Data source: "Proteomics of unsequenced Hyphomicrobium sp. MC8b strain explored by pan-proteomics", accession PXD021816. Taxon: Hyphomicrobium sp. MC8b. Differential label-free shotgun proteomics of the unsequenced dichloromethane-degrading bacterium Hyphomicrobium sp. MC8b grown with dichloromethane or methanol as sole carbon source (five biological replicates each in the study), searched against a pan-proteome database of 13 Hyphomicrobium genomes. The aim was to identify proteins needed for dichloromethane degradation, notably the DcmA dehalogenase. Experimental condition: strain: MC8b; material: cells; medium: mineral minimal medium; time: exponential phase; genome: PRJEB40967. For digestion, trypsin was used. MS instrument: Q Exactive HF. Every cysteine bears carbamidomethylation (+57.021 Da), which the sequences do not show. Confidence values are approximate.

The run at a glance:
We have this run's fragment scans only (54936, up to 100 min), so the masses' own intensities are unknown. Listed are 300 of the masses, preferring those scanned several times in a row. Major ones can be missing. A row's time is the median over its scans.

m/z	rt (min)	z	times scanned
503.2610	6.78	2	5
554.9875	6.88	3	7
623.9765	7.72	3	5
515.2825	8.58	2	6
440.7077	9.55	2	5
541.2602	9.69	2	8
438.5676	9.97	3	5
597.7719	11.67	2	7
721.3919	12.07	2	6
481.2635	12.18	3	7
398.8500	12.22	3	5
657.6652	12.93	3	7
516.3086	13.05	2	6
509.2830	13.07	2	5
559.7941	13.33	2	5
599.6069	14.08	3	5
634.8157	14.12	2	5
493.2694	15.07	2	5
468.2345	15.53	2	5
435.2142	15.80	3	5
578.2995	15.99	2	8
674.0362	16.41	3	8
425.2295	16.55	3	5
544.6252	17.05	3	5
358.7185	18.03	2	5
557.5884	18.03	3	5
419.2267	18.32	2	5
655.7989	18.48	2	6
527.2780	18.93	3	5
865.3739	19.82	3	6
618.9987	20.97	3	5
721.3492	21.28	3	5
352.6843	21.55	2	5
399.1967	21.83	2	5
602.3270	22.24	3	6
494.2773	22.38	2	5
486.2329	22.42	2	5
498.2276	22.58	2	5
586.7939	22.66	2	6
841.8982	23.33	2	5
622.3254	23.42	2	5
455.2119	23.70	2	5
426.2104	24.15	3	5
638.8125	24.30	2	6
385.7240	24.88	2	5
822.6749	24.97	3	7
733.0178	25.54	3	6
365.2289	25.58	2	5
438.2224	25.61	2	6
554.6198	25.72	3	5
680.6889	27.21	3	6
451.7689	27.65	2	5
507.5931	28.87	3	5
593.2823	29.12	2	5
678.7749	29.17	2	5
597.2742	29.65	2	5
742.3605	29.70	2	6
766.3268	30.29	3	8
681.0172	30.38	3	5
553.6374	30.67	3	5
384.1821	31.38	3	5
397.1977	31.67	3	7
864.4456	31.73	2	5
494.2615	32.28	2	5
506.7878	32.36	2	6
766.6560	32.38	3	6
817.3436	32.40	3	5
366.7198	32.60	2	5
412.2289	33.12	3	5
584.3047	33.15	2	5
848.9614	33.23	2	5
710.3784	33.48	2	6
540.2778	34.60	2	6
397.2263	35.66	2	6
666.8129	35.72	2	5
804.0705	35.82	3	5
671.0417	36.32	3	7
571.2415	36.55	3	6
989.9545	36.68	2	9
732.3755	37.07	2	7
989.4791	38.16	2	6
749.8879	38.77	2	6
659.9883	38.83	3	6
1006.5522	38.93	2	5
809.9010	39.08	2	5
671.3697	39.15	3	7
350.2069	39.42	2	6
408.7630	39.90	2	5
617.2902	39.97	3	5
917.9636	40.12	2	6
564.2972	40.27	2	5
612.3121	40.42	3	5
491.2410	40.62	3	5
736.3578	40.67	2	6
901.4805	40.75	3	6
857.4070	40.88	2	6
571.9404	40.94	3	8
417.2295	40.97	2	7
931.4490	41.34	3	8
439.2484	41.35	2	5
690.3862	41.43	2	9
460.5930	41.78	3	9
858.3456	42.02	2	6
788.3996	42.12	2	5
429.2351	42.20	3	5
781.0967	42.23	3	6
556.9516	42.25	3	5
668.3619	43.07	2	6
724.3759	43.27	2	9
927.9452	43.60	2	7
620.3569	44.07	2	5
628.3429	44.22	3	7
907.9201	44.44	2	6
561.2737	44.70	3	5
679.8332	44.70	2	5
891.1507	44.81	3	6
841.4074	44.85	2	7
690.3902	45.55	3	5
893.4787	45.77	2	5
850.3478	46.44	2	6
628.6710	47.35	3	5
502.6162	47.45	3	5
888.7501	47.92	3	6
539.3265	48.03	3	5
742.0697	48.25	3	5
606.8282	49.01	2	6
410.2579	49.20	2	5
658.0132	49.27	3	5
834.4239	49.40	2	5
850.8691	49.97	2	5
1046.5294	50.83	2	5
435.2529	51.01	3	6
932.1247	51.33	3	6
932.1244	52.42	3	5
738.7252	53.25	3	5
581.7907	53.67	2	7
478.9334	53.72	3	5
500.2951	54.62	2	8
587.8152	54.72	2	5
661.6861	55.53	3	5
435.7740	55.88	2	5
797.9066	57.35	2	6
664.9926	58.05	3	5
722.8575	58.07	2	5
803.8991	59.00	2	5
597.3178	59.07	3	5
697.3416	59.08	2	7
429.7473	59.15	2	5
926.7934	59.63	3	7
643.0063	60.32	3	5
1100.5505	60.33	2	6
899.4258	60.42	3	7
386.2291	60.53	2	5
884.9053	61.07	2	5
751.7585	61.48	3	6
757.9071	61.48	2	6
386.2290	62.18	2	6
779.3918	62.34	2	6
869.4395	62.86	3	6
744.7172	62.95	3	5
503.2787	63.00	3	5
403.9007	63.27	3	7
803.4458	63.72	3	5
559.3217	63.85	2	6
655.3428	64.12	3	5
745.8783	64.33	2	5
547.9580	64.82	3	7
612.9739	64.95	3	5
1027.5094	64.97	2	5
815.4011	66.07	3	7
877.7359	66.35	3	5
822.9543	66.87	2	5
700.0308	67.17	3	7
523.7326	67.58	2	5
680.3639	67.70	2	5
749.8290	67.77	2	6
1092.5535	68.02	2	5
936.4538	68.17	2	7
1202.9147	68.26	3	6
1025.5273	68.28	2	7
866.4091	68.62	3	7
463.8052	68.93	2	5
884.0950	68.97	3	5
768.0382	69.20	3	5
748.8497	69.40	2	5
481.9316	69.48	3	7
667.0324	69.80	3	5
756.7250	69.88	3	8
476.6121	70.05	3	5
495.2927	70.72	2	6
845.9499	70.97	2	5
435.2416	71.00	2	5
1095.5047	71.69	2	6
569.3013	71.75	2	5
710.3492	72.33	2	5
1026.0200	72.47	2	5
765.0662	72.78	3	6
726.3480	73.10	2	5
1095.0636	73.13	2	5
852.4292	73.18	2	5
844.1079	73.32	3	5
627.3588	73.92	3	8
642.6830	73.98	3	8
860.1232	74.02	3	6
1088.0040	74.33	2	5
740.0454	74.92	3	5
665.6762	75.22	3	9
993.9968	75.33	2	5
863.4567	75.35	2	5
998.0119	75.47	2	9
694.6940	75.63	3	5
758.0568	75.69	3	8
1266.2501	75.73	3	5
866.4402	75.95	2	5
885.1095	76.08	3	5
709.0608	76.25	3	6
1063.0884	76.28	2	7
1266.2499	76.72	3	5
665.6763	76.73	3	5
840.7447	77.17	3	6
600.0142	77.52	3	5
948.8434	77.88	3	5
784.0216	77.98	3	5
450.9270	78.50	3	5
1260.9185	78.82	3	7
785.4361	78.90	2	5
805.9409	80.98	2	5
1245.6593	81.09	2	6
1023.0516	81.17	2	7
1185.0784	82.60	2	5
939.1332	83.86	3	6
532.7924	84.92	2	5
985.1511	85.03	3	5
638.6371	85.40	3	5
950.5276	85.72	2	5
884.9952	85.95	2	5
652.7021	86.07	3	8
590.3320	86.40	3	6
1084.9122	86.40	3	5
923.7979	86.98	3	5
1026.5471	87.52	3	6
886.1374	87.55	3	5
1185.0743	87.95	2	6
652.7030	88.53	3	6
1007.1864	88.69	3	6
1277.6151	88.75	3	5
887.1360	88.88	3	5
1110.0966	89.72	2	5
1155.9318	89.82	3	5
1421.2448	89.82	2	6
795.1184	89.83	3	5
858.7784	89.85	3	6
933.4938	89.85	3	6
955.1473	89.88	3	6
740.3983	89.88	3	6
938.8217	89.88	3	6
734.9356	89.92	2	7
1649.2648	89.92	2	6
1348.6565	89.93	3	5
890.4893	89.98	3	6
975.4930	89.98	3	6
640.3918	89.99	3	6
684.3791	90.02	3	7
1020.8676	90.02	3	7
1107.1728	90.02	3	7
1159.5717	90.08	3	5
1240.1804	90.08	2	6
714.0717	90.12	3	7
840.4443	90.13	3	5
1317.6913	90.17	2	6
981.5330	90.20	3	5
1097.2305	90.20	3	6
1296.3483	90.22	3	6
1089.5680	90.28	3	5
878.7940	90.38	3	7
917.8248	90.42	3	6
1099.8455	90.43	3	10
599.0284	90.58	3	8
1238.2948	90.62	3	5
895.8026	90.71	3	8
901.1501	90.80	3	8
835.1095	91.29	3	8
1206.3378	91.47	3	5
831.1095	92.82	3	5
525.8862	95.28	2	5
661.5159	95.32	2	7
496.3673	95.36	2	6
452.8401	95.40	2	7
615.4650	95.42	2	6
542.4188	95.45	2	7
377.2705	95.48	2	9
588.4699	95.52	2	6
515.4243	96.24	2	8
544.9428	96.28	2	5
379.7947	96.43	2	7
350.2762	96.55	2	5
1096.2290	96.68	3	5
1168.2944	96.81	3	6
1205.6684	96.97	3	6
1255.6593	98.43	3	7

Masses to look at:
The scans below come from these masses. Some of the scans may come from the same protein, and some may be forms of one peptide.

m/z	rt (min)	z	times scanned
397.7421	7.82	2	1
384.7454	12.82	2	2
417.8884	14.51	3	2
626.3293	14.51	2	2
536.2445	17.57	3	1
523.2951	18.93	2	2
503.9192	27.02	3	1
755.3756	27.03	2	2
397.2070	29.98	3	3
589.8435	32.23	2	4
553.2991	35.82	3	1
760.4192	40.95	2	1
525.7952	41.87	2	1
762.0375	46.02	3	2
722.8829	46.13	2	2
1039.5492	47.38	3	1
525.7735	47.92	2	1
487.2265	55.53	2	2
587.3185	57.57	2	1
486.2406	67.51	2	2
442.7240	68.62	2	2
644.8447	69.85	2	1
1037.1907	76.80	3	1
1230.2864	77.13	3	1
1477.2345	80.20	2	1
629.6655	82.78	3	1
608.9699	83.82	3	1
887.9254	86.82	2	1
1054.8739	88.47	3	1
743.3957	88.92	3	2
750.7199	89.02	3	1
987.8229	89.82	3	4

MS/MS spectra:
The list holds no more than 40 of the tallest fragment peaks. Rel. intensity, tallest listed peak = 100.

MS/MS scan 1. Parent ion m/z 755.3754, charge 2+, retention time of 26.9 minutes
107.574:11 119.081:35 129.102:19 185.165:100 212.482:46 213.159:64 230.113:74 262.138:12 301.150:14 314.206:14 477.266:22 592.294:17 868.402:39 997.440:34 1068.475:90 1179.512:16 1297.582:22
Rank 1: LVTQAEFEDSKDK (very high, 99%)
Protein: ATP-dependent zinc metalloprotease FtsH (ftsH, A0A1I7MZQ3, Hyphomicrobium facile)
Fragment annotation:
- a2+, 185.17
- y9+, 1068.48
- TQ internal, 230.11
- b2+, 213.16
- y7+, 868.40
- y8+, 997.44
- y4+, 477.27
- y11+, 1297.58
- y1-H2O+, 129.10
- y5+, 592.29
- y10-NH3+, 1179.51
- TQA internal, 301.15
- b3+, 314.21
- y2+, 262.14

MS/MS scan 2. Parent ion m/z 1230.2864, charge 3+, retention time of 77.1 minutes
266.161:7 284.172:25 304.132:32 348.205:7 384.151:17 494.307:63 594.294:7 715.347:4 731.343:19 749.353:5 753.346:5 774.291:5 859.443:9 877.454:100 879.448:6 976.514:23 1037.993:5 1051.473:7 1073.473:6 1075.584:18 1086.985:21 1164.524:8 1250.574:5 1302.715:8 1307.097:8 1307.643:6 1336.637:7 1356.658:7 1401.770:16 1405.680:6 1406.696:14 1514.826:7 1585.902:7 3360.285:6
Rank 1: TMAMTEEEKLATAYHEAGHAIVNLVVPGNDPLHK as its M+2 isotope (high, 90%)
Protein: ATP-dependent zinc metalloprotease FtsH (ftsH, A0A1I7MZQ3, Hyphomicrobium facile)
Fragment annotation:
- y8+, 877.45
- y4+, 494.31
- b3+, 304.13
- y2+, 284.17
- y9+, 976.51
- b20++, 1086.99
- y10+, 1075.58
- PGND internal, 384.15
- y13+, 1401.77
- y8-H2O+, 859.44
- b10+, 1164.52
- y12+, 1302.72
- b19++, 1051.47
- b12+, 1336.64
- y2-H2O+, 266.16
- y15+, 1585.90
- PLH internal, 348.21
- b26++, 1405.68

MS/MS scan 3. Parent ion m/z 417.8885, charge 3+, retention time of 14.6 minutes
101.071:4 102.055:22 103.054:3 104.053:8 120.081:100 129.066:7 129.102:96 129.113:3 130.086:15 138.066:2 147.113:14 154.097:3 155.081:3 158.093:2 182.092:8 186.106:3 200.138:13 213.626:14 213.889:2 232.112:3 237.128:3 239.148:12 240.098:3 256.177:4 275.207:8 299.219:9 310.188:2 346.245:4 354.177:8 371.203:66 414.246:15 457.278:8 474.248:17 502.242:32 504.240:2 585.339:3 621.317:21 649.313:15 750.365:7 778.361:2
Rank 1: VRDMFEQAKK (very high, 99%)
Protein: ATP-dependent zinc metalloprotease FtsH (ftsH, A0A1I7MZQ3, Hyphomicrobium facile)
Fragment annotation:
- b2-NH3++, 120.08
- y1-H2O+, 129.10
- b3+, 371.20
- b4+, 502.24
- imm(E), 102.06
- a5+, 621.32
- a4+, 474.25
- b5+, 649.31
- y1-NH3+, 130.09
- y1+, 147.11
- AK internal, 200.14
- b2-NH3+, 239.15
- y2+, 275.21
- b3-NH3+, 354.18
- imm(M), 104.05
- y4-NH3+, 457.28
- a6+, 750.37
- b2+, 256.18
- y3+, 346.25
- imm(Q), 101.07
- imm(R), 129.11
- b3++, 186.11
- y5-H2O+, 585.34
- b6+, 778.36

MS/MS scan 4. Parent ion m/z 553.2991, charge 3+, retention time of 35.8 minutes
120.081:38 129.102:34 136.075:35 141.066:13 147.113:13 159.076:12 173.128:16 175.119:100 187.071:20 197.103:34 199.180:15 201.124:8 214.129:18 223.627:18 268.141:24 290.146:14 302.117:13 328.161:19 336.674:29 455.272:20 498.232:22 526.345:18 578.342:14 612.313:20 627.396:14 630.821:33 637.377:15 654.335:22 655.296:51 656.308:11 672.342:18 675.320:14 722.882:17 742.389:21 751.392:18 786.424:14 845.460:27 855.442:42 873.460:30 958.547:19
Rank 1: GRALGVTMSLPERDR (very high, 99%)
Protein: ATP-dependent zinc metalloprotease FtsH (ftsH, A0A1I7MZQ3, Hyphomicrobium facile)
Fragment annotation:
- y1+, 175.12
- b9-H2O+, 855.44
- b2-NH3+, 197.10
- y11++, 630.82
- b9+, 873.46
- y5++, 336.67
- a9+, 845.46
- b3-NH3+, 268.14
- PERD internal, 498.23
- y5-H2O+, 654.34
- b14++, 742.39
- b5+, 455.27
- y5-NH3++, 328.16
- b2+, 214.13
- y5+, 672.34
- y3++, 223.63
- y13++, 722.88
- VT-CO internal, 173.13
- b7-H2O+, 637.38
- b8+, 786.42
- y2+, 290.15
- VT internal, 201.12

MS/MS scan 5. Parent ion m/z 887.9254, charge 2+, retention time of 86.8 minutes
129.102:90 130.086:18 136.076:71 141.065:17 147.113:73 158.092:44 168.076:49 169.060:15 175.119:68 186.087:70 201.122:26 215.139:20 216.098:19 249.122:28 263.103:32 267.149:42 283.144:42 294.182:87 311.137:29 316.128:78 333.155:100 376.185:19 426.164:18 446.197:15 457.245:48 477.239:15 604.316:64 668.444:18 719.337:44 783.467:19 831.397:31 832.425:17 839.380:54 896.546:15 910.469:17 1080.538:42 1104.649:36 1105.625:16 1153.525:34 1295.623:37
Rank 1: QGFFSQTFIDFYFK (very high, 99%)
Fragment annotation:
- b3+, 333.16
- y1-H2O+, 129.10
- y2+, 294.18
- b3-NH3+, 316.13
- y1+, 147.11
- imm(Y), 136.08
- b2+, 186.09
- y4+, 604.32
- b2-H2O+, 168.08
- y3+, 457.25
- y5+, 719.34
- a2+, 158.09
- FY-CO internal, 283.14
- y8+, 1080.54
- y10+, 1295.62
- b10-H2O+, 1153.53
- DF internal, 263.10
- FY internal, 311.14
- TF internal, 249.12
- FID internal, 376.19
- SQ internal, 216.10
- y1-NH3+, 130.09
- DFY internal, 426.16
- y6+, 832.43
- b2-NH3+, 169.06

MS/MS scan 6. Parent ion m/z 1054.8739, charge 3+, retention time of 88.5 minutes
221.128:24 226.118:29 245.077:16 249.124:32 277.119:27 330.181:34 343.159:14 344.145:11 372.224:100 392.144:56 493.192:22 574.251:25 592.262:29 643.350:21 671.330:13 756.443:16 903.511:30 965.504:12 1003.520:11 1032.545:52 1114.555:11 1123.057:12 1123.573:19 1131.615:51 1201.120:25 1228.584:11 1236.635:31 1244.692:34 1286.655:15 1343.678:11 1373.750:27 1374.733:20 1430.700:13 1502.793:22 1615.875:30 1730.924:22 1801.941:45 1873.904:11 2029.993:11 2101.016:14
Rank 1: VTFEDVAGVDEAKADLEEIVEFLRDPQK (high, 90%)
Protein: ATP-dependent zinc metalloprotease FtsH (ftsH, A0A1I7MZQ3, Hyphomicrobium facile)
Fragment annotation:
- y3+, 372.22
- FED internal, 392.14
- y8+, 1032.55
- y9+, 1131.62
- y15+, 1801.94
- b3-H2O+, 330.18
- y10+, 1244.69
- TF internal, 249.12
- y22++, 1236.64
- y13+, 1615.88
- y7+, 903.51
- PQ internal, 226.12
- b5+, 592.26
- FE internal, 277.12
- y11+, 1373.75
- b5-H2O+, 574.25
- y21++, 1201.12
- TF-CO internal, 221.13
- y12+, 1502.79
- y14+, 1730.92
- TFED internal, 493.19
- y5+, 643.35
- y6+, 756.44
- ED internal, 245.08
- DVAG internal, 343.16
- y19++, 1123.06
- y16++, 965.50
- EDV internal, 344.15
- y24++, 1343.68
- y19-NH3++, 1114.56

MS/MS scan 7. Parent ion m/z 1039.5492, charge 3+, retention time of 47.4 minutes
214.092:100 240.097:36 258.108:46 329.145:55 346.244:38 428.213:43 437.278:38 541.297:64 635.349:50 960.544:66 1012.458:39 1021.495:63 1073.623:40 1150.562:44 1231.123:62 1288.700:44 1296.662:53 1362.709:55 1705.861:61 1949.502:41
Rank 1: VAEQIIYGREHLNTGASSDISQATNIAKK as its M+2 isotope (high, 90%)
Protein: ATP-dependent zinc metalloprotease FtsH (ftsH, A0A1I7MZQ3, Hyphomicrobium facile)
Fragment annotation:
- y9+, 960.54
- b5+, 541.30
- b19++, 1021.50
- y23++, 1231.12
- y17+, 1705.86
- y13+, 1362.71
- AEQ internal, 329.15
- b11+, 1296.66
- EQ internal, 258.11
- b4+, 428.21
- y10+, 1073.62
- y3+, 346.24
- EQ-H2O internal, 240.10

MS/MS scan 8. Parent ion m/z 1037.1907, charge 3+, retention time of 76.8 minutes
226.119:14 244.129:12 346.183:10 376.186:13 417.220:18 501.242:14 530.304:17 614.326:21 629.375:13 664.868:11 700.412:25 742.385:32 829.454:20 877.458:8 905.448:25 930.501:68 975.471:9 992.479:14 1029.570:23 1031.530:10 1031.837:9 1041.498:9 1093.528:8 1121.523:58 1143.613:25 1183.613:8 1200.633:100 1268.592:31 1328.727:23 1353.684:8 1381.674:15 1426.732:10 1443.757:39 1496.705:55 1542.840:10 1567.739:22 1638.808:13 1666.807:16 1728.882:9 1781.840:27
Rank 1: RSNE(+14.02)IQYSEFLDAVDKGNVSE(+14.02)AVIAGNR (low, 50%); else R(+14.02)SNEIQYSEFLDAVDKGNVSE(+14.02)AVIAGNR (low, 40%)
The fragments leave the site open.
Protein: ATP-dependent zinc metalloprotease FtsH (ftsH, A0A1I7MZQ3, Hyphomicrobium facile)
Fragment annotation, taking the likeliest candidate:
- y12+, 1200.63
- y9+, 930.50
- b9+, 1121.52
- b12+, 1496.71
- y14+, 1443.76
- b6+, 742.39
- b10+, 1268.59
- b15+, 1781.84
- y11+, 1143.61
- y7+, 700.41
- b7+, 905.45
- y13+, 1328.73
- y10+, 1029.57
- b13+, 1567.74
- b5+, 614.33
- y4+, 417.22
- y5+, 530.30
- b14+, 1666.81
- b11+, 1381.67
- b8+, 992.48
- b4+, 501.24
- a14+, 1638.81
- y6+, 629.38
- FLD internal, 376.19
- DK internal, 244.13
- y13++, 664.87
- y3+, 346.18
- y14-NH3+, 1426.73
- y17+, 1728.88
- a11+, 1353.68
- a9+, 1093.53
- y12-NH3+, 1183.61
- a7+, 877.46

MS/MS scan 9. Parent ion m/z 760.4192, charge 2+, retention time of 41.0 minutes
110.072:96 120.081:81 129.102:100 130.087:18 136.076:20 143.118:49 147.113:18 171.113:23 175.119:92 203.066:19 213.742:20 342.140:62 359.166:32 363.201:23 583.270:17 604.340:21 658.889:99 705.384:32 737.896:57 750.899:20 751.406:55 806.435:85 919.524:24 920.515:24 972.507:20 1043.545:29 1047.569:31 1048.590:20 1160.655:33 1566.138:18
Rank 1: SDRLQLTTGALSTR as its M+1 isotope (very high, 99%)
Protein: Murein DD-endopeptidase MepM and murein hydrolase activator NlpD, contain LysM domain (SAMN04488557_3659, A0A1I7NU91, Hyphomicrobium facile)
Fragment annotation:
- y12++, 658.89
- y1+, 175.12
- y8+, 806.44
- b3-NH3+, 342.14
- precursor-NH3++, 751.41
- y11+, 1160.66
- y7+, 705.38
- b3+, 359.17
- y10+, 1047.57
- b10+, 1043.55
- y9+, 919.52
- y3+, 363.20
- y6+, 604.34
- b9+, 972.51
- precursor-H2O++, 750.90
- b2+, 203.07

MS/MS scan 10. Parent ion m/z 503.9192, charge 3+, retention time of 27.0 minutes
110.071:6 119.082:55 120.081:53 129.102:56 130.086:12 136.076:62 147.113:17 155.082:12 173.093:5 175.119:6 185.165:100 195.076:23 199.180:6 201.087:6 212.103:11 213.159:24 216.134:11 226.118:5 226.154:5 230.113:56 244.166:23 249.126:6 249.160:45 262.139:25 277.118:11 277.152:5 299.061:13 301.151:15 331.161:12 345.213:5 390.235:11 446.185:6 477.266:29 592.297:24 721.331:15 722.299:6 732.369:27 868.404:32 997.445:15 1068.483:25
Same neutral mass as scan 1, in a different charge state and at about the same time. Shared peaks include that scan's b2+, y2+, y4+, y5+, y7+, y8+ and y9+.
Rank 1: LVTQAEFEDSKDK (very high, 99%)
Protein: ATP-dependent zinc metalloprotease FtsH (ftsH, A0A1I7MZQ3, Hyphomicrobium facile)
Fragment annotation:
- a2+, 185.17
- y1-H2O+, 129.10
- TQ internal, 230.11
- imm(F), 120.08
- y7+, 868.40
- y4+, 477.27
- y2+, 262.14
- y9+, 1068.48
- y5+, 592.30
- b2+, 213.16
- y1+, 147.11
- y6+, 721.33
- y8+, 997.45
- TQA internal, 301.15
- y1-NH3+, 130.09
- DSK internal, 331.16
- y3+, 390.24
- TQ-H2O internal, 212.10
- EF internal, 277.12
- SK internal, 216.13
- AE internal, 201.09
- DSKD internal, 446.19
- AE-CO internal, 173.09

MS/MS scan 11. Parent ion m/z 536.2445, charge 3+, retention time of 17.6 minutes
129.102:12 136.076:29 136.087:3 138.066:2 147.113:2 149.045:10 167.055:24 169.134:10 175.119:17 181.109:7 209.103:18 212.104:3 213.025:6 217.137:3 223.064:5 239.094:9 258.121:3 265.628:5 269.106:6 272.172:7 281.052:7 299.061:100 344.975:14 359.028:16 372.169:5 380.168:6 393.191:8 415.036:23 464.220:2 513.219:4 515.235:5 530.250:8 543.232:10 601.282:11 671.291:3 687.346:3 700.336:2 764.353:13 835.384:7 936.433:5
Rank 1: unknown

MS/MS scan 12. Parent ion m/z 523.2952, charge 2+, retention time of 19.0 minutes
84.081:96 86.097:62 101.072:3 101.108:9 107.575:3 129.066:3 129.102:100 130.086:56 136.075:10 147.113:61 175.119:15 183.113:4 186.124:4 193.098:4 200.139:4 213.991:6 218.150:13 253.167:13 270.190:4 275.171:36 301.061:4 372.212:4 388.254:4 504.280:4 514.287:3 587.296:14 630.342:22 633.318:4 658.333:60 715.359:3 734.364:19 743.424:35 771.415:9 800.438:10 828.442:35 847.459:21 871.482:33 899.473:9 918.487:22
Rank 1: LREGMAIGAK (very high, 99%)
Protein: Large ribosomal subunit protein uL5 (rplE, A0A1I7NCW1, Hyphomicrobium facile)
Fragment annotation:
- y1-H2O+, 129.10
- imm(K-NH3), 84.08
- imm(L/I), 86.10
- y1+, 147.11
- b6+, 658.33
- y1-NH3+, 130.09
- y3+, 275.17
- a7+, 743.42
- b8+, 828.44
- a9+, 871.48
- a6+, 630.34
- b5+, 587.30
- y2+, 218.15
- b2-NH3+, 253.17
- a8+, 800.44
- imm(K), 101.11
- b7+, 771.42
- b9+, 899.47
- y4+, 388.25
- y2-H2O+, 200.14
- b2+, 270.19
- GA internal, 129.07
- precursor-H2O++, 514.29
- GA-CO internal, 101.07

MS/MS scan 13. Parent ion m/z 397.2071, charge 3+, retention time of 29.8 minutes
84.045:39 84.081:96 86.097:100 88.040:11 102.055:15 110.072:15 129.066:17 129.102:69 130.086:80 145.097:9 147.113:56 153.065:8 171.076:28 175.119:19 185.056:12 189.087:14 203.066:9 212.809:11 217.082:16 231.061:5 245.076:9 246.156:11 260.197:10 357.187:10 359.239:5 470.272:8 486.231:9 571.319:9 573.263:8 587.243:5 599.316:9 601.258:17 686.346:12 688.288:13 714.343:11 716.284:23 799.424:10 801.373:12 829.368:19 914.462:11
Rank 1: TDDEARELLK (high, 90%)
Protein: a variant or close relative of Large ribosomal subunit protein uL5 (rplE, A0A1I7NCW1, Hyphomicrobium facile)
Fragment annotation:
- imm(L/I), 86.10
- imm(K-NH3), 84.08
- y1-NH3+, 130.09
- y1-H2O+, 129.10
- y1+, 147.11
- imm(E-H2O), 84.05
- b2+, 217.08
- imm(E), 102.06
- a2+, 189.09
- b6+, 688.29
- imm(D), 88.04
- EAR internal, 357.19
- y2+, 260.20
- EARE internal, 486.23
- AREL internal, 470.27

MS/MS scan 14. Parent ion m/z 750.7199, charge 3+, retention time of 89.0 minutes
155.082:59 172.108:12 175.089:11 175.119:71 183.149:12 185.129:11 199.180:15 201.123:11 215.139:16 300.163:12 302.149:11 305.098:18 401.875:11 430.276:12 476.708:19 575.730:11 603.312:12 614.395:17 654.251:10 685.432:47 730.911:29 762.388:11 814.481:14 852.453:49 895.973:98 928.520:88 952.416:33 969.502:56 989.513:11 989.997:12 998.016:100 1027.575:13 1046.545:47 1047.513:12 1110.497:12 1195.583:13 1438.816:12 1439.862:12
Rank 1: GTPGFSGADLANLVNEAALLAAR with a sodium ion in place of a proton (+21.982 Da) (unlocalised) (high, 90%)
Protein: ATP-dependent zinc metalloprotease FtsH (ftsH, A0A1I7MZQ3, Hyphomicrobium facile)
Fragment annotation:
- y20++, 998.02
- y18++, 895.97
- y9+, 928.52
- y1+, 175.12
- PG internal, 155.08
- y19++, 969.50
- y17++, 852.45
- y21++, 1046.55
- y7+, 685.43
- y6+, 614.40
- y8+, 814.48
- y10+, 1027.58
- y14+, 1438.82
- y3-NH3+, 300.16
- b12+, 1110.50
- y4+, 430.28
- y20-NH3++, 989.51
- PGF internal, 302.15
- LA internal, 185.13

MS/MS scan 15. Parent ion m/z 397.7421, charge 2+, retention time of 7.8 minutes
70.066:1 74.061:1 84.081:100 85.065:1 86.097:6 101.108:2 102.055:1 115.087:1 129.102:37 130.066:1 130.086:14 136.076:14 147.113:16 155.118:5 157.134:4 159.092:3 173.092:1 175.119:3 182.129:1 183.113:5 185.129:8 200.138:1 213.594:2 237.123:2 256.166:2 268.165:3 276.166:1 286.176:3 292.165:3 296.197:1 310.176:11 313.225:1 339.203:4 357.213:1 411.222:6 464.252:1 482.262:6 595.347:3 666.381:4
Rank 1: KAIATYK (very high, 99%)
Protein: Large ribosomal subunit protein uL5 (rplE, A0A1I7NCW1, Hyphomicrobium facile)
Fragment annotation:
- imm(K-NH3), 84.08
- y1-H2O+, 129.10
- y1+, 147.11
- imm(Y), 136.08
- y1-NH3+, 130.09
- y2+, 310.18
- imm(L/I), 86.10
- y3+, 411.22
- y4+, 482.26
- b2-NH3+, 183.11
- y6+, 666.38
- y5+, 595.35
- IAT internal, 286.18
- y2-H2O+, 292.17
- IAT-H2O internal, 268.17
- AIA internal, 256.17
- a1+, 101.11
- AIAT internal, 357.21
- y4-H2O+, 464.25
- b2-H2O+, 182.13
- imm(T), 74.06
- b2+, 200.14
- b3+, 313.23
- b3-NH3+, 296.20

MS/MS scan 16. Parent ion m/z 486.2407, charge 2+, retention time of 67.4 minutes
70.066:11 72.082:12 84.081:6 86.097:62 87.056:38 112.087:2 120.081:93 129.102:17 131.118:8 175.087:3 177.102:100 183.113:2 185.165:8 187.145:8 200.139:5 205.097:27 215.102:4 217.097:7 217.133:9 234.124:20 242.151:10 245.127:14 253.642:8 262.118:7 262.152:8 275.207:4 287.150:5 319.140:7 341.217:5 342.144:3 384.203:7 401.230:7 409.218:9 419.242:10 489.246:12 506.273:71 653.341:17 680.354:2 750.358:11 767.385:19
Rank 1: GFNFPFRS (very high, 99%)
Protein: Large ribosomal subunit protein uL5 (rplE, A0A1I7NCW1, Hyphomicrobium facile)
Fragment annotation:
- a2+, 177.10
- imm(F), 120.08
- y4+, 506.27
- imm(N), 87.06
- b2+, 205.10
- FN-CO internal, 234.12
- y6+, 767.39
- y5+, 653.34
- y2-NH3+, 245.13
- y4-NH3+, 489.25
- y6-NH3+, 750.36
- imm(P), 70.07
- y3+, 409.22
- y2+, 262.15
- y4++, 253.64
- FN internal, 262.12
- PFR internal, 401.23
- b3+, 319.14
- imm(R-NH3), 112.09

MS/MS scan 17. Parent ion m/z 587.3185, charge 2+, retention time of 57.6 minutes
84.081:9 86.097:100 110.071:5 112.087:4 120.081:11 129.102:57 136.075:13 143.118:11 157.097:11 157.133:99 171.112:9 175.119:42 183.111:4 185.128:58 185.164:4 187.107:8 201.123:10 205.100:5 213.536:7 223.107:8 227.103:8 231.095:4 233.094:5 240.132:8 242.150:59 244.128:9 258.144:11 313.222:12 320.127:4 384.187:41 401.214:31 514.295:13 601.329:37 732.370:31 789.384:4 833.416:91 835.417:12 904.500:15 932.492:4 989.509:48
Rank 1: ALGVTMSLPER (very high, 99%)
Protein: ATP-dependent zinc metalloprotease FtsH (ftsH, A0A1I7MZQ3, Hyphomicrobium facile)
Fragment annotation:
- imm(L/I), 86.10
- a2+, 157.13
- y7+, 833.42
- b3+, 242.15
- b2+, 185.13
- GV-CO internal, 129.10
- y9+, 989.51
- y1+, 175.12
- y3-NH3+, 384.19
- y5+, 601.33
- y6+, 732.37
- y3+, 401.21
- y4+, 514.30
- GV internal, 157.10
- LG-CO internal, 143.12
- GVT internal, 258.14
- VT internal, 201.12
- LG internal, 171.11
- GVT-H2O internal, 240.13
- PE internal, 227.10
- TM internal, 233.09
- TM-CO internal, 205.10
- y8+, 932.49
- TMS internal, 320.13
- VT-H2O internal, 183.11
- imm(R-NH3), 112.09

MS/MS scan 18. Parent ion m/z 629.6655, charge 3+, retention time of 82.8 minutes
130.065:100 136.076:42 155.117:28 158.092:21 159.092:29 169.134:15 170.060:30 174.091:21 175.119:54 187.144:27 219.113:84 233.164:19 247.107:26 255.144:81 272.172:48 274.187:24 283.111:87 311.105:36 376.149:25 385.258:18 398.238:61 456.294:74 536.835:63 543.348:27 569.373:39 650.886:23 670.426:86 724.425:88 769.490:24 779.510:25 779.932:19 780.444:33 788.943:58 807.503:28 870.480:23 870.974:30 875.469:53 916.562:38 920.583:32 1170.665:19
Rank 1: M(+15.99)YEFLDRFVTIALPR (very high, 99%)
Protein: Large ribosomal subunit protein uL5 (rplE, A0A1I7NCW1, Hyphomicrobium facile)
Fragment annotation:
- y12++, 724.43
- a2+, 283.11
- y6+, 670.43
- y2-NH3+, 255.14
- y4+, 456.29
- y9++, 536.84
- y13++, 788.94
- y1+, 175.12
- y2+, 272.17
- imm(Y), 136.08
- y5+, 569.37
- y8+, 916.56
- b2+, 311.11
- y13-NH3++, 780.44
- y14++ isotope, 870.97
- b2-CH4SO+, 247.11
- b3-CH4SO+, 376.15
- y7+, 769.49
- y14++, 870.48
- y11++, 650.89
- y1-NH3+, 158.09
- y13-H2O++, 779.93
- y10-NH3+, 1170.67
- y3+, 385.26

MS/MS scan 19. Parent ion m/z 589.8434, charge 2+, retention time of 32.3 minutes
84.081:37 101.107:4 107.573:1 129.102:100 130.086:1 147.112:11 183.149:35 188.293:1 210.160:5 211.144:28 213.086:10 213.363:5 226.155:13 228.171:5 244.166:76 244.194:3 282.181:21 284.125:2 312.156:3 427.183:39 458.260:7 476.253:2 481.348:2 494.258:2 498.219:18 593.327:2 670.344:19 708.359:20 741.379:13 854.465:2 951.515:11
Rank 1: KVPLAPDVDPK (very high, 99%)
Protein: ATP-dependent zinc metalloprotease FtsH (ftsH, A0A1I7MZQ3, Hyphomicrobium facile)
Fragment annotation:
- y1-H2O+, 129.10
- y2+, 244.17
- PDVD internal, 427.18
- imm(K-NH3), 84.08
- b2-NH3+, 211.14
- PLA internal, 282.18
- y6+, 670.34
- y2-H2O+, 226.16
- y7+, 741.38
- y9+, 951.52
- y1+, 147.11
- y4+, 458.26
- b2-H2O+, 210.16
- b2+, 228.17
- a1+, 101.11
- PDV internal, 312.16
- APD internal, 284.13
- PLAPD internal, 494.26
- y8+, 854.47
- y9++, 476.25
- PLAPDV internal, 593.33
- y1-NH3+, 130.09

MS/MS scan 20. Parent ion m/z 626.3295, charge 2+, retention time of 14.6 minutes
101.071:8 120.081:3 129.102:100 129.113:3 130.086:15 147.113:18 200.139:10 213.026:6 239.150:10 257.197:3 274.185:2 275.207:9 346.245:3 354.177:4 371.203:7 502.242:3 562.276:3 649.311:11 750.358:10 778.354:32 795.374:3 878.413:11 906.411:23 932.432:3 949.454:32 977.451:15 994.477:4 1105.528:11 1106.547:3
Same neutral mass as scan 3, at another charge and at about the same time. The peaks in common include that scan's b3+, b4+, b5+, b6+, y1+, y2+ and y3+.
Rank 1: VRDMFEQAKK (very high, 99%)
Protein: ATP-dependent zinc metalloprotease FtsH (ftsH, A0A1I7MZQ3, Hyphomicrobium facile)
Fragment annotation:
- y1-H2O+, 129.10
- a8+, 949.45
- b6+, 778.35
- b7+, 906.41
- y1+, 147.11
- y1-NH3+, 130.09
- b8+, 977.45
- b5+, 649.31
- a7+, 878.41
- AK internal, 200.14
- a6+, 750.36
- b2-NH3+, 239.15
- y2+, 275.21
- imm(Q), 101.07
- b3+, 371.20
- b3-NH3+, 354.18
- imm(R), 129.11
- y2-H2O+, 257.20
- y3+, 346.25
- imm(F), 120.08
- b4+, 502.24

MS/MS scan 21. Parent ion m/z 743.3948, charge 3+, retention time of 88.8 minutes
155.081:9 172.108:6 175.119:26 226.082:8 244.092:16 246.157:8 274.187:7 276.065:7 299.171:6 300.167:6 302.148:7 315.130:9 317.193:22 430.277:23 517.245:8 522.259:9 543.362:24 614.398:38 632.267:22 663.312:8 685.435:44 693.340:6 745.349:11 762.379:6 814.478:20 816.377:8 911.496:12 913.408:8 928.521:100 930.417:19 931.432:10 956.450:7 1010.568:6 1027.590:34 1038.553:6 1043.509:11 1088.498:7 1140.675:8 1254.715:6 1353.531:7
Relative to scan 14, the neutral mass is about 21.98 Da lighter. Recurring here: scan 14's y1+, y4+, y6+, y7+, y8+, y9+ and y10+. Shifted by that mass: scan 14's b12+ to 1088.50.
Rank 1: GTPGFSGADLANLVNEAALLAAR (very high, 99%)
Protein: ATP-dependent zinc metalloprotease FtsH (ftsH, A0A1I7MZQ3, Hyphomicrobium facile)
Fragment annotation:
- y9+, 928.52
- y7+, 685.44
- y6+, 614.40
- y10+, 1027.59
- y1+, 175.12
- y5+, 543.36
- y4+, 430.28
- y3+, 317.19
- y8+, 814.48
- NE internal, 244.09
- y9-NH3+, 911.50
- PG internal, 155.08
- NEA internal, 315.13
- y2+, 246.16
- NE-H2O internal, 226.08
- y11+, 1140.68
- b12+, 1088.50
- PGF internal, 302.15
- b11-H2O+, 956.45
- y12+, 1254.72
- y10-NH3+, 1010.57
- y3-NH3+, 300.17
- LAN internal, 299.17

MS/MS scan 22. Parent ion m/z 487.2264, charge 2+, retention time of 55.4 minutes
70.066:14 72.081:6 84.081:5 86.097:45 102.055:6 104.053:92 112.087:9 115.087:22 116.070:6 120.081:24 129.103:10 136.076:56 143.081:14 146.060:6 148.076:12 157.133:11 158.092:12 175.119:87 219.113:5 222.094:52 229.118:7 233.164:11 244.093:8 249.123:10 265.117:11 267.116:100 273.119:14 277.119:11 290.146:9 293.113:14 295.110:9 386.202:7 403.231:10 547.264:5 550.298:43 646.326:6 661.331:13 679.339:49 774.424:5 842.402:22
Rank 1: MYEFLDR (very high, 99%)
Protein: Large ribosomal subunit protein uL5 (rplE, A0A1I7NCW1, Hyphomicrobium facile)
Fragment annotation:
- a2+, 267.12
- imm(M), 104.05
- y1+, 175.12
- imm(Y), 136.08
- y5+, 679.34
- imm(L/I), 86.10
- y4+, 550.30
- imm(F), 120.08
- y6+, 842.40
- y2-NH3+, 273.12
- YE internal, 293.11
- y5-H2O+, 661.33
- y1-NH3+, 158.09
- YE-CO internal, 265.12
- EF internal, 277.12
- EF-CO internal, 249.12
- y3+, 403.23
- imm(R-NH3), 112.09
- b2+, 295.11
- y2+, 290.15
- y3-NH3+, 386.20
- LD internal, 229.12
- imm(E), 102.06

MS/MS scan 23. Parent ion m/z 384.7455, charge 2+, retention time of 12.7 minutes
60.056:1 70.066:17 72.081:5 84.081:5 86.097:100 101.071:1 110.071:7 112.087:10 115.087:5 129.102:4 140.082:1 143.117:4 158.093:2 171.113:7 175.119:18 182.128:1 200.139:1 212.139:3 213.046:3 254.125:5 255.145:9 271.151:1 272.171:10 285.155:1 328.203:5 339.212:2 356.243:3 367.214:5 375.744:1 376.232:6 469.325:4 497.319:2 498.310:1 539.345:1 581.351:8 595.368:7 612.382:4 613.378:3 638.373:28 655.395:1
Rank 1: LGGRIPR (low, 60%)
Protein: ATP-dependent zinc metalloprotease FtsH (ftsH, A0A1I7MZQ3, Hyphomicrobium facile), if the peptide is right
Fragment annotation:
- imm(L/I), 86.10
- y6-NH3+, 638.37
- y1+, 175.12
- imm(P), 70.07
- imm(R-NH3), 112.09
- y2+, 272.17
- y2-NH3+, 255.15
- y5-NH3+, 581.35
- b2+, 171.11
- precursor-NH3++, 376.23
- y6++, 328.20
- a2+, 143.12
- a5+, 469.33
- y1-NH3+, 158.09
- b5+, 497.32
- precursor-H2O++, 375.74
- GGR internal, 271.15
- a3+, 200.14
- y6+, 655.40

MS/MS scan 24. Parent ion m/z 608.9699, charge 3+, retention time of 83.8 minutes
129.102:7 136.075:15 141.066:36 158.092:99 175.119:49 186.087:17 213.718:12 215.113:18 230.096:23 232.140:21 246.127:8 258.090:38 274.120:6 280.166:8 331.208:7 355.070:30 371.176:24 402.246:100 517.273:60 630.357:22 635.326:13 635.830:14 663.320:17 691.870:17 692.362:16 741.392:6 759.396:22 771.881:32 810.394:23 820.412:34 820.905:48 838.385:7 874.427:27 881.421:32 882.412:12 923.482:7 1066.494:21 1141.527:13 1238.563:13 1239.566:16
Rank 1: unknown

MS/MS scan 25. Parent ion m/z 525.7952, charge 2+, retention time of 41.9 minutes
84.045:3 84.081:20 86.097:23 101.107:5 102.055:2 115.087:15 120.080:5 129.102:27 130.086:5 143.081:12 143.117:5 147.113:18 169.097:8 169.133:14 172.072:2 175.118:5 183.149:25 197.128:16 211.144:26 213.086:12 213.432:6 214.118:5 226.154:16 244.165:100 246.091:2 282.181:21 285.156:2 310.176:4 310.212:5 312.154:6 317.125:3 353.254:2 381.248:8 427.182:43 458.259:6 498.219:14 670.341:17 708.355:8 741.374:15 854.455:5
Relative to scan 19, this peptide measures about 128.10 Da lighter. Recurring here: scan 19's y1+, y2+, y4+, y6+, y7+ and y8+.
Rank 1: VPLAPDVDPK (very high, 99%)
Protein: ATP-dependent zinc metalloprotease FtsH (ftsH, A0A1I7MZQ3, Hyphomicrobium facile)
Fragment annotation:
- y2+, 244.17
- PDVD internal, 427.18
- y1-H2O+, 129.10
- PL internal, 211.14
- PL-CO internal, 183.15
- imm(L/I), 86.10
- PLA internal, 282.18
- imm(K-NH3), 84.08
- y1+, 147.11
- y6+, 670.34
- b2+, 197.13
- y2-H2O+, 226.15
- y7+, 741.37
- a2+, 169.13
- PD internal, 213.09
- AP internal, 169.10
- b4+, 381.25
- y4+, 458.26
- PDV internal, 312.15
- b3+, 310.21
- y1-NH3+, 130.09
- y8+, 854.46
- imm(K), 101.11
- a4+, 353.25

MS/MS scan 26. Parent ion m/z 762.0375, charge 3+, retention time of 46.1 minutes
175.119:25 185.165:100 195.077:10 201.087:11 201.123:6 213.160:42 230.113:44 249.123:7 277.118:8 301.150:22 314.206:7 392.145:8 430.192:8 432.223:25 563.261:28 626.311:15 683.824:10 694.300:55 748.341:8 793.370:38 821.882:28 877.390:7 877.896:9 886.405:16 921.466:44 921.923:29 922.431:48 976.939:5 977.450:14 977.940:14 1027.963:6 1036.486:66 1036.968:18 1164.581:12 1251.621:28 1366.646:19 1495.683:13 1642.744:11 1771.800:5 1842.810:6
Relative to scan 1, the neutral mass is about 774.35 Da heavier. The peaks in common include that scan's b2+ and b3+. Shifted by that mass: that scan's y2+ to 1036.49 (y9+ here), y4+ to 1251.62 (y11+ here), y5+ to 1366.65 (y12+ here), y7+ to 1642.74 (y14+ here), y8+ to 1771.80 (y15+ here).
Rank 1: LVTQAEFEDSKDKVMMGAER (very high, 99%)
Protein: ATP-dependent zinc metalloprotease FtsH (ftsH, A0A1I7MZQ3, Hyphomicrobium facile)
Fragment annotation:
- a2+, 185.17
- y9+, 1036.49
- y6+, 694.30
- y16++ isotope, 922.43
- y8+, 921.47
- TQ internal, 230.11
- b2+, 213.16
- y7+, 793.37
- y16++, 921.92
- y11+, 1251.62
- y5+, 563.26
- y14++, 821.88
- y1+, 175.12
- y4+, 432.22
- TQA internal, 301.15
- y12+, 1366.65
- y15++, 886.41
- y11++, 626.31
- y17-NH3++, 977.45
- y13+, 1495.68
- y10+, 1164.58
- y14+, 1642.74
- AE internal, 201.09
- y12++, 683.82
- y15-NH3++, 877.90
- EF internal, 277.12
- y13++, 748.34
- FED internal, 392.15
- TQAE internal, 430.19
- y15-H2O++, 877.39
- EF-CO internal, 249.12
- b3+, 314.21
- y18-NH3++, 1027.96
- y16+, 1842.81
- VT internal, 201.12
- y15+, 1771.80
- y17-H2O++, 976.94

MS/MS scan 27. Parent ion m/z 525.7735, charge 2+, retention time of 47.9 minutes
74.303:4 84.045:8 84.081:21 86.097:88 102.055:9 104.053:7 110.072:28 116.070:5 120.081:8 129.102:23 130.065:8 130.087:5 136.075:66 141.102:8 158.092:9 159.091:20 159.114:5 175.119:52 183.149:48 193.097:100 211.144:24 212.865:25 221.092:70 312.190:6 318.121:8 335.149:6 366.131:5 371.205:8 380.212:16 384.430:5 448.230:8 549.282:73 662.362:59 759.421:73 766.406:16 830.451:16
Rank 1: GYAPLTLCR (very high, 99%)
Protein: Replication restart protein PriA (priA, A0A1I7NS77, Hyphomicrobium facile)
Fragment annotation:
- a2+, 193.10
- imm(L/I), 86.10
- y4+, 549.28
- y6+, 759.42
- b2+, 221.09
- imm(Y), 136.08
- y5+, 662.36
- y1+, 175.12
- PL-CO internal, 183.15
- PL internal, 211.14
- y6++, 380.21
- y7+, 830.45
- y1-NH3+, 158.09
- y3+, 448.23
- y6-H2O++, 371.21
- y2-NH3+, 318.12
- PLT internal, 312.19
- y2+, 335.15

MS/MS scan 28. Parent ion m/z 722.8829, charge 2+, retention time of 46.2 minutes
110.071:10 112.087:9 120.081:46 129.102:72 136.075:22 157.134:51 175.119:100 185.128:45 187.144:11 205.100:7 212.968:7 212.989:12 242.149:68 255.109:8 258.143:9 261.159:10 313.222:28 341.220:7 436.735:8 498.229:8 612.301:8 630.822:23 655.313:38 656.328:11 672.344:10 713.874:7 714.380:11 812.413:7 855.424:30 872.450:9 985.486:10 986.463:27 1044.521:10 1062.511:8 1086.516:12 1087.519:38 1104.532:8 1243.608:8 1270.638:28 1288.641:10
Against scan 4, this peptide measures about 213.12 Da lighter. The peaks in common include that scan's y1+, y5+ and y11++. Shifted by that mass: that scan's b5+ to 242.15 (b3+ here).
Rank 1: ALGVTMSLPERDR (very high, 99%)
Protein: ATP-dependent zinc metalloprotease FtsH (ftsH, A0A1I7MZQ3, Hyphomicrobium facile)
Fragment annotation:
- y1+, 175.12
- b3+, 242.15
- a2+, 157.13
- b2+, 185.13
- y9-NH3+, 1087.52
- y5-NH3+, 655.31
- y7-NH3+, 855.42
- a4+, 313.22
- b12+, 1270.64
- y8-NH3+, 986.46
- y11++, 630.82
- y9-H2O+, 1086.52
- precursor-NH3++, 714.38
- y8-H2O+, 985.49
- y5+, 672.34
- y7+, 872.45
- imm(R-NH3), 112.09
- GVT internal, 258.14
- y11-NH3+, 1243.61
- y9+, 1104.53
- y7++, 436.74
- PERD internal, 498.23
- precursor-H2O++, 713.87
- b4+, 341.22

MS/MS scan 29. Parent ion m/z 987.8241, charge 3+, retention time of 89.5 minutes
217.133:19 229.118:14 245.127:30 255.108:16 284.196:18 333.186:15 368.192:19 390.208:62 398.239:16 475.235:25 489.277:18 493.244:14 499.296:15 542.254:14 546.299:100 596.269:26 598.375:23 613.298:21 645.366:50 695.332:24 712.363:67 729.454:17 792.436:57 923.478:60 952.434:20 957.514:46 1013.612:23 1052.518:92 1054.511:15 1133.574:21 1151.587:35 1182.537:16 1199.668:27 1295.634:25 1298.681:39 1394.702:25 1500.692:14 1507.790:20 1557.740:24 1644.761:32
Rank 1: AVAGEANVPFFTISGSDFVEMFVGVGASR (very high, 99%)
Protein: ATP-dependent zinc metalloprotease FtsH (ftsH, A0A1I7MZQ3, Hyphomicrobium facile)
Fragment annotation:
- y6+, 546.30
- y10+, 1052.52
- b8+, 712.36
- y4+, 390.21
- y9+, 923.48
- y8+, 792.44
- y7+, 645.37
- y11+, 1151.59
- y16+, 1644.76
- y2-NH3+, 245.13
- b7-NH3+, 596.27
- y15+, 1557.74
- b8-NH3+, 695.33
- b7+, 613.30
- y11-H2O+, 1133.57
- y5+, 489.28
- y3+, 333.19
- VE internal, 229.12
- PFFT internal, 493.24
- y14+, 1500.69

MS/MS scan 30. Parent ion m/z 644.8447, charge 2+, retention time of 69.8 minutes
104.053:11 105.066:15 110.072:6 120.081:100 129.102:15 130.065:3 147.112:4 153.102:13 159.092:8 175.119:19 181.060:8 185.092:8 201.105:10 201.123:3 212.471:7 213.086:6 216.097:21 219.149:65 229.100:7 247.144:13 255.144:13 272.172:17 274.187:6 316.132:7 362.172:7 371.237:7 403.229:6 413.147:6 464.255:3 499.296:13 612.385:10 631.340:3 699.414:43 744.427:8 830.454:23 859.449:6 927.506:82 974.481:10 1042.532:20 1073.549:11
Rank 1: FVDPMSIQVPR (high, 90%)
Protein: Murein DD-endopeptidase MepM and murein hydrolase activator NlpD, contain LysM domain (SAMN04488557_3659, A0A1I7NU91, Hyphomicrobium facile)
Fragment annotation:
- imm(F), 120.08
- y8+, 927.51
- a2+, 219.15
- y6+, 699.41
- y7+, 830.45
- y9+, 1042.53
- y1+, 175.12
- y2+, 272.17
- b2+, 247.14
- y2-NH3+, 255.14
- y4+, 499.30
- imm(M), 104.05
- y5+, 612.39
- PM-CO internal, 201.11
- DP-CO internal, 185.09
- PMS internal, 316.13
- y3+, 371.24
- b3+, 362.17
- PM internal, 229.10
- DP internal, 213.09
- y8++, 464.26
- SI internal, 201.12
Probably co-isolated: SQVDDLLDEVR, 2+, precursor 644.82. Ions: b2+ 216.10, y2+ 274.19, y3+ 403.23, y5+ 631.34, y6+ 744.43, y7+ 859.45, y8+ 974.48, y9+ 1073.55

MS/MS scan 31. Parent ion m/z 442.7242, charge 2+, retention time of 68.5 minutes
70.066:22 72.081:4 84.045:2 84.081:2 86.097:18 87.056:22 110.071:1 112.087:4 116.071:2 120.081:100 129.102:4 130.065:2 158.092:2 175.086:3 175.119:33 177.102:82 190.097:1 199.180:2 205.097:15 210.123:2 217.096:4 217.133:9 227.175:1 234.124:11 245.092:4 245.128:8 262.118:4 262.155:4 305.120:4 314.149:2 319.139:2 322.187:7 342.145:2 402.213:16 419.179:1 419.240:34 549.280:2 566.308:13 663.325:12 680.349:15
Compared with scan 16, the neutral mass is about 87.03 Da lighter. Shared peaks include scan 16's b2+ and b3+. Shifted by that mass: that scan's y2+ to 175.12 (y1+ here), y3+ to 322.19 (y2+ here), y4+ to 419.24 (y3+ here), y5+ to 566.31 (y4+ here), y6+ to 680.35 (y5+ here).
Rank 1: GFNFPFR (very high, 99%)
Protein: Large ribosomal subunit protein uL5 (rplE, A0A1I7NCW1, Hyphomicrobium facile)
Fragment annotation:
- imm(F), 120.08
- a2+, 177.10
- y3+, 419.24
- y1+, 175.12
- imm(P), 70.07
- imm(N), 87.06
- y3-NH3+, 402.21
- b2+, 205.10
- y5+, 680.35
- y4+, 566.31
- y5-NH3+, 663.33
- FN-CO internal, 234.12
- FP-CO internal, 217.13
- FP internal, 245.13
- y2+, 322.19
- FN internal, 262.12
- imm(R-NH3), 112.09
- y1-NH3+, 158.09
- b3+, 319.14
- y4-NH3+, 549.28

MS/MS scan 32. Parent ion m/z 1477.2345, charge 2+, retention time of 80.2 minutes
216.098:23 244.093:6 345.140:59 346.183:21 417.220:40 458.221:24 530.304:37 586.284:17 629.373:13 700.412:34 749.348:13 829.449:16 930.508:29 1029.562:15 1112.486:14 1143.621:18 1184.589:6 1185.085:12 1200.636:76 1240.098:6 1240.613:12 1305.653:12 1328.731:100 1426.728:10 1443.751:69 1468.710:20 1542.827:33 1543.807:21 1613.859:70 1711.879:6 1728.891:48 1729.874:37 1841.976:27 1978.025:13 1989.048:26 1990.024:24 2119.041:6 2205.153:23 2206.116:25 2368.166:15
Rank 1: SNE(+14.02)IQYSEFLDAVDKGNVSE(+14.02)AVIAGNR (moderate, 70%)
Protein: ATP-dependent zinc metalloprotease FtsH (ftsH, A0A1I7MZQ3, Hyphomicrobium facile), if the peptide is right
Fragment annotation:
- y13+, 1328.73
- y12+, 1200.64
- y16+, 1613.86
- y14+, 1443.75
- b3+, 345.14
- y17+, 1728.89
- y4+, 417.22
- y5+, 530.30
- y7+, 700.41
- y15+, 1542.83
- y9+, 930.51
- y18+, 1841.98
- y19+, 1989.05
- b4+, 458.22
- y3+, 346.18
- precursor-NH3++, 1468.71
- y11+, 1143.62
- b5+, 586.28
- y10+, 1029.56
- y22+, 2368.17
- b9+, 1112.49
- y6+, 629.37
- b6+, 749.35
- y22++ isotope, 1185.09
- y14-NH3+, 1426.73
- y17-NH3+, 1711.88
- y22++, 1184.59
- y23-NH3++, 1240.10

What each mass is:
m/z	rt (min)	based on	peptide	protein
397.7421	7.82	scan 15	KAIATYK	rplE
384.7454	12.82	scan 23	LGGRIPR (uncertain)	ftsH, if the peptide is right
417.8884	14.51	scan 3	VRDMFEQAKK	ftsH
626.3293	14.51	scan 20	VRDMFEQAKK	ftsH
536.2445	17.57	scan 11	unknown	-
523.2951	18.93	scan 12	LREGMAIGAK	rplE
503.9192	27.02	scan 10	LVTQAEFEDSKDK	ftsH
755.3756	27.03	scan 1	LVTQAEFEDSKDK	ftsH
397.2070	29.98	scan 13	TDDEARELLK	a variant or close relative of rplE
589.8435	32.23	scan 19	KVPLAPDVDPK	ftsH
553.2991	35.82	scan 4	GRALGVTMSLPERDR	ftsH
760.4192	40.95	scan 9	SDRLQLTTGALSTR as its M+1 isotope	Murein DD-endopeptidase MepM and murein hydrolase activator NlpD, contain LysM domain (A0A1I7NU91)
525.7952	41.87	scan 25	VPLAPDVDPK	ftsH
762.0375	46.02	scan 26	LVTQAEFEDSKDKVMMGAER	ftsH
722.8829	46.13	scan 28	ALGVTMSLPERDR	ftsH
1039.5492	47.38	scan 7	VAEQIIYGREHLNTGASSDISQATNIAKK as its M+2 isotope	ftsH
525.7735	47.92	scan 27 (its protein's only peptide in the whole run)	GYAPLTLCR	priA (rests on one peptide)
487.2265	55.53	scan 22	MYEFLDR	rplE
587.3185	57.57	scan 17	ALGVTMSLPER	ftsH
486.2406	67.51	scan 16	GFNFPFRS	rplE
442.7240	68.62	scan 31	GFNFPFR	rplE
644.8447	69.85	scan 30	FVDPMSIQVPR	Murein DD-endopeptidase MepM and murein hydrolase activator NlpD, contain LysM domain (A0A1I7NU91)
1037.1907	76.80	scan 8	RSNE(+14.02)IQYSEFLDAVDKGNVSE(+14.02)AVIAGNR (site uncertain)	ftsH
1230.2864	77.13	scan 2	TMAMTEEEKLATAYHEAGHAIVNLVVPGNDPLHK as its M+2 isotope	ftsH
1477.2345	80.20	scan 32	SNE(+14.02)IQYSEFLDAVDKGNVSE(+14.02)AVIAGNR (uncertain)	ftsH, if the peptide is right
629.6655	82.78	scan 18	M(+15.99)YEFLDRFVTIALPR	rplE
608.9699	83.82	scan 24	unknown	-
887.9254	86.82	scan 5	QGFFSQTFIDFYFK	-
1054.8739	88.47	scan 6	VTFEDVAGVDEAKADLEEIVEFLRDPQK	ftsH
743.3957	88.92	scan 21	GTPGFSGADLANLVNEAALLAAR	ftsH
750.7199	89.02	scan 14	GTPGFSGADLANLVNEAALLAAR + a sodium ion in place of a proton (+21.982 Da) (site open)	ftsH
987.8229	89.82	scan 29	AVAGEANVPFFTISGSDFVEMFVGVGASR	ftsH

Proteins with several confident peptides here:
- Scans 1, 2, 3, 4, 6, 7, 8, 10, 14, 17, 19, 20, 21, 25, 26, 28 and 29: 14 peptides of ATP-dependent zinc metalloprotease FtsH (ftsH, A0A1I7MZQ3, Hyphomicrobium facile). These scans cover residues 33-60, 157-184, 212-250, 345-355, 360-382, 387-406, 408-441, 448-462 and 482-510 of its 650 residues. Scans 23 and 32 may belong here too.
- Scans 9 and 30: 2 peptides of Murein DD-endopeptidase MepM and murein hydrolase activator NlpD, contain LysM domain (SAMN04488557_3659, A0A1I7NU91, Hyphomicrobium facile). These scans cover residues 130-143 and 653-663 of its 696 residues.
- Scans 12, 13, 15, 16, 18, 22 and 31: 7 peptides of Large ribosomal subunit protein uL5 (rplE, A0A1I7NCW1, Hyphomicrobium facile) or of its close relatives.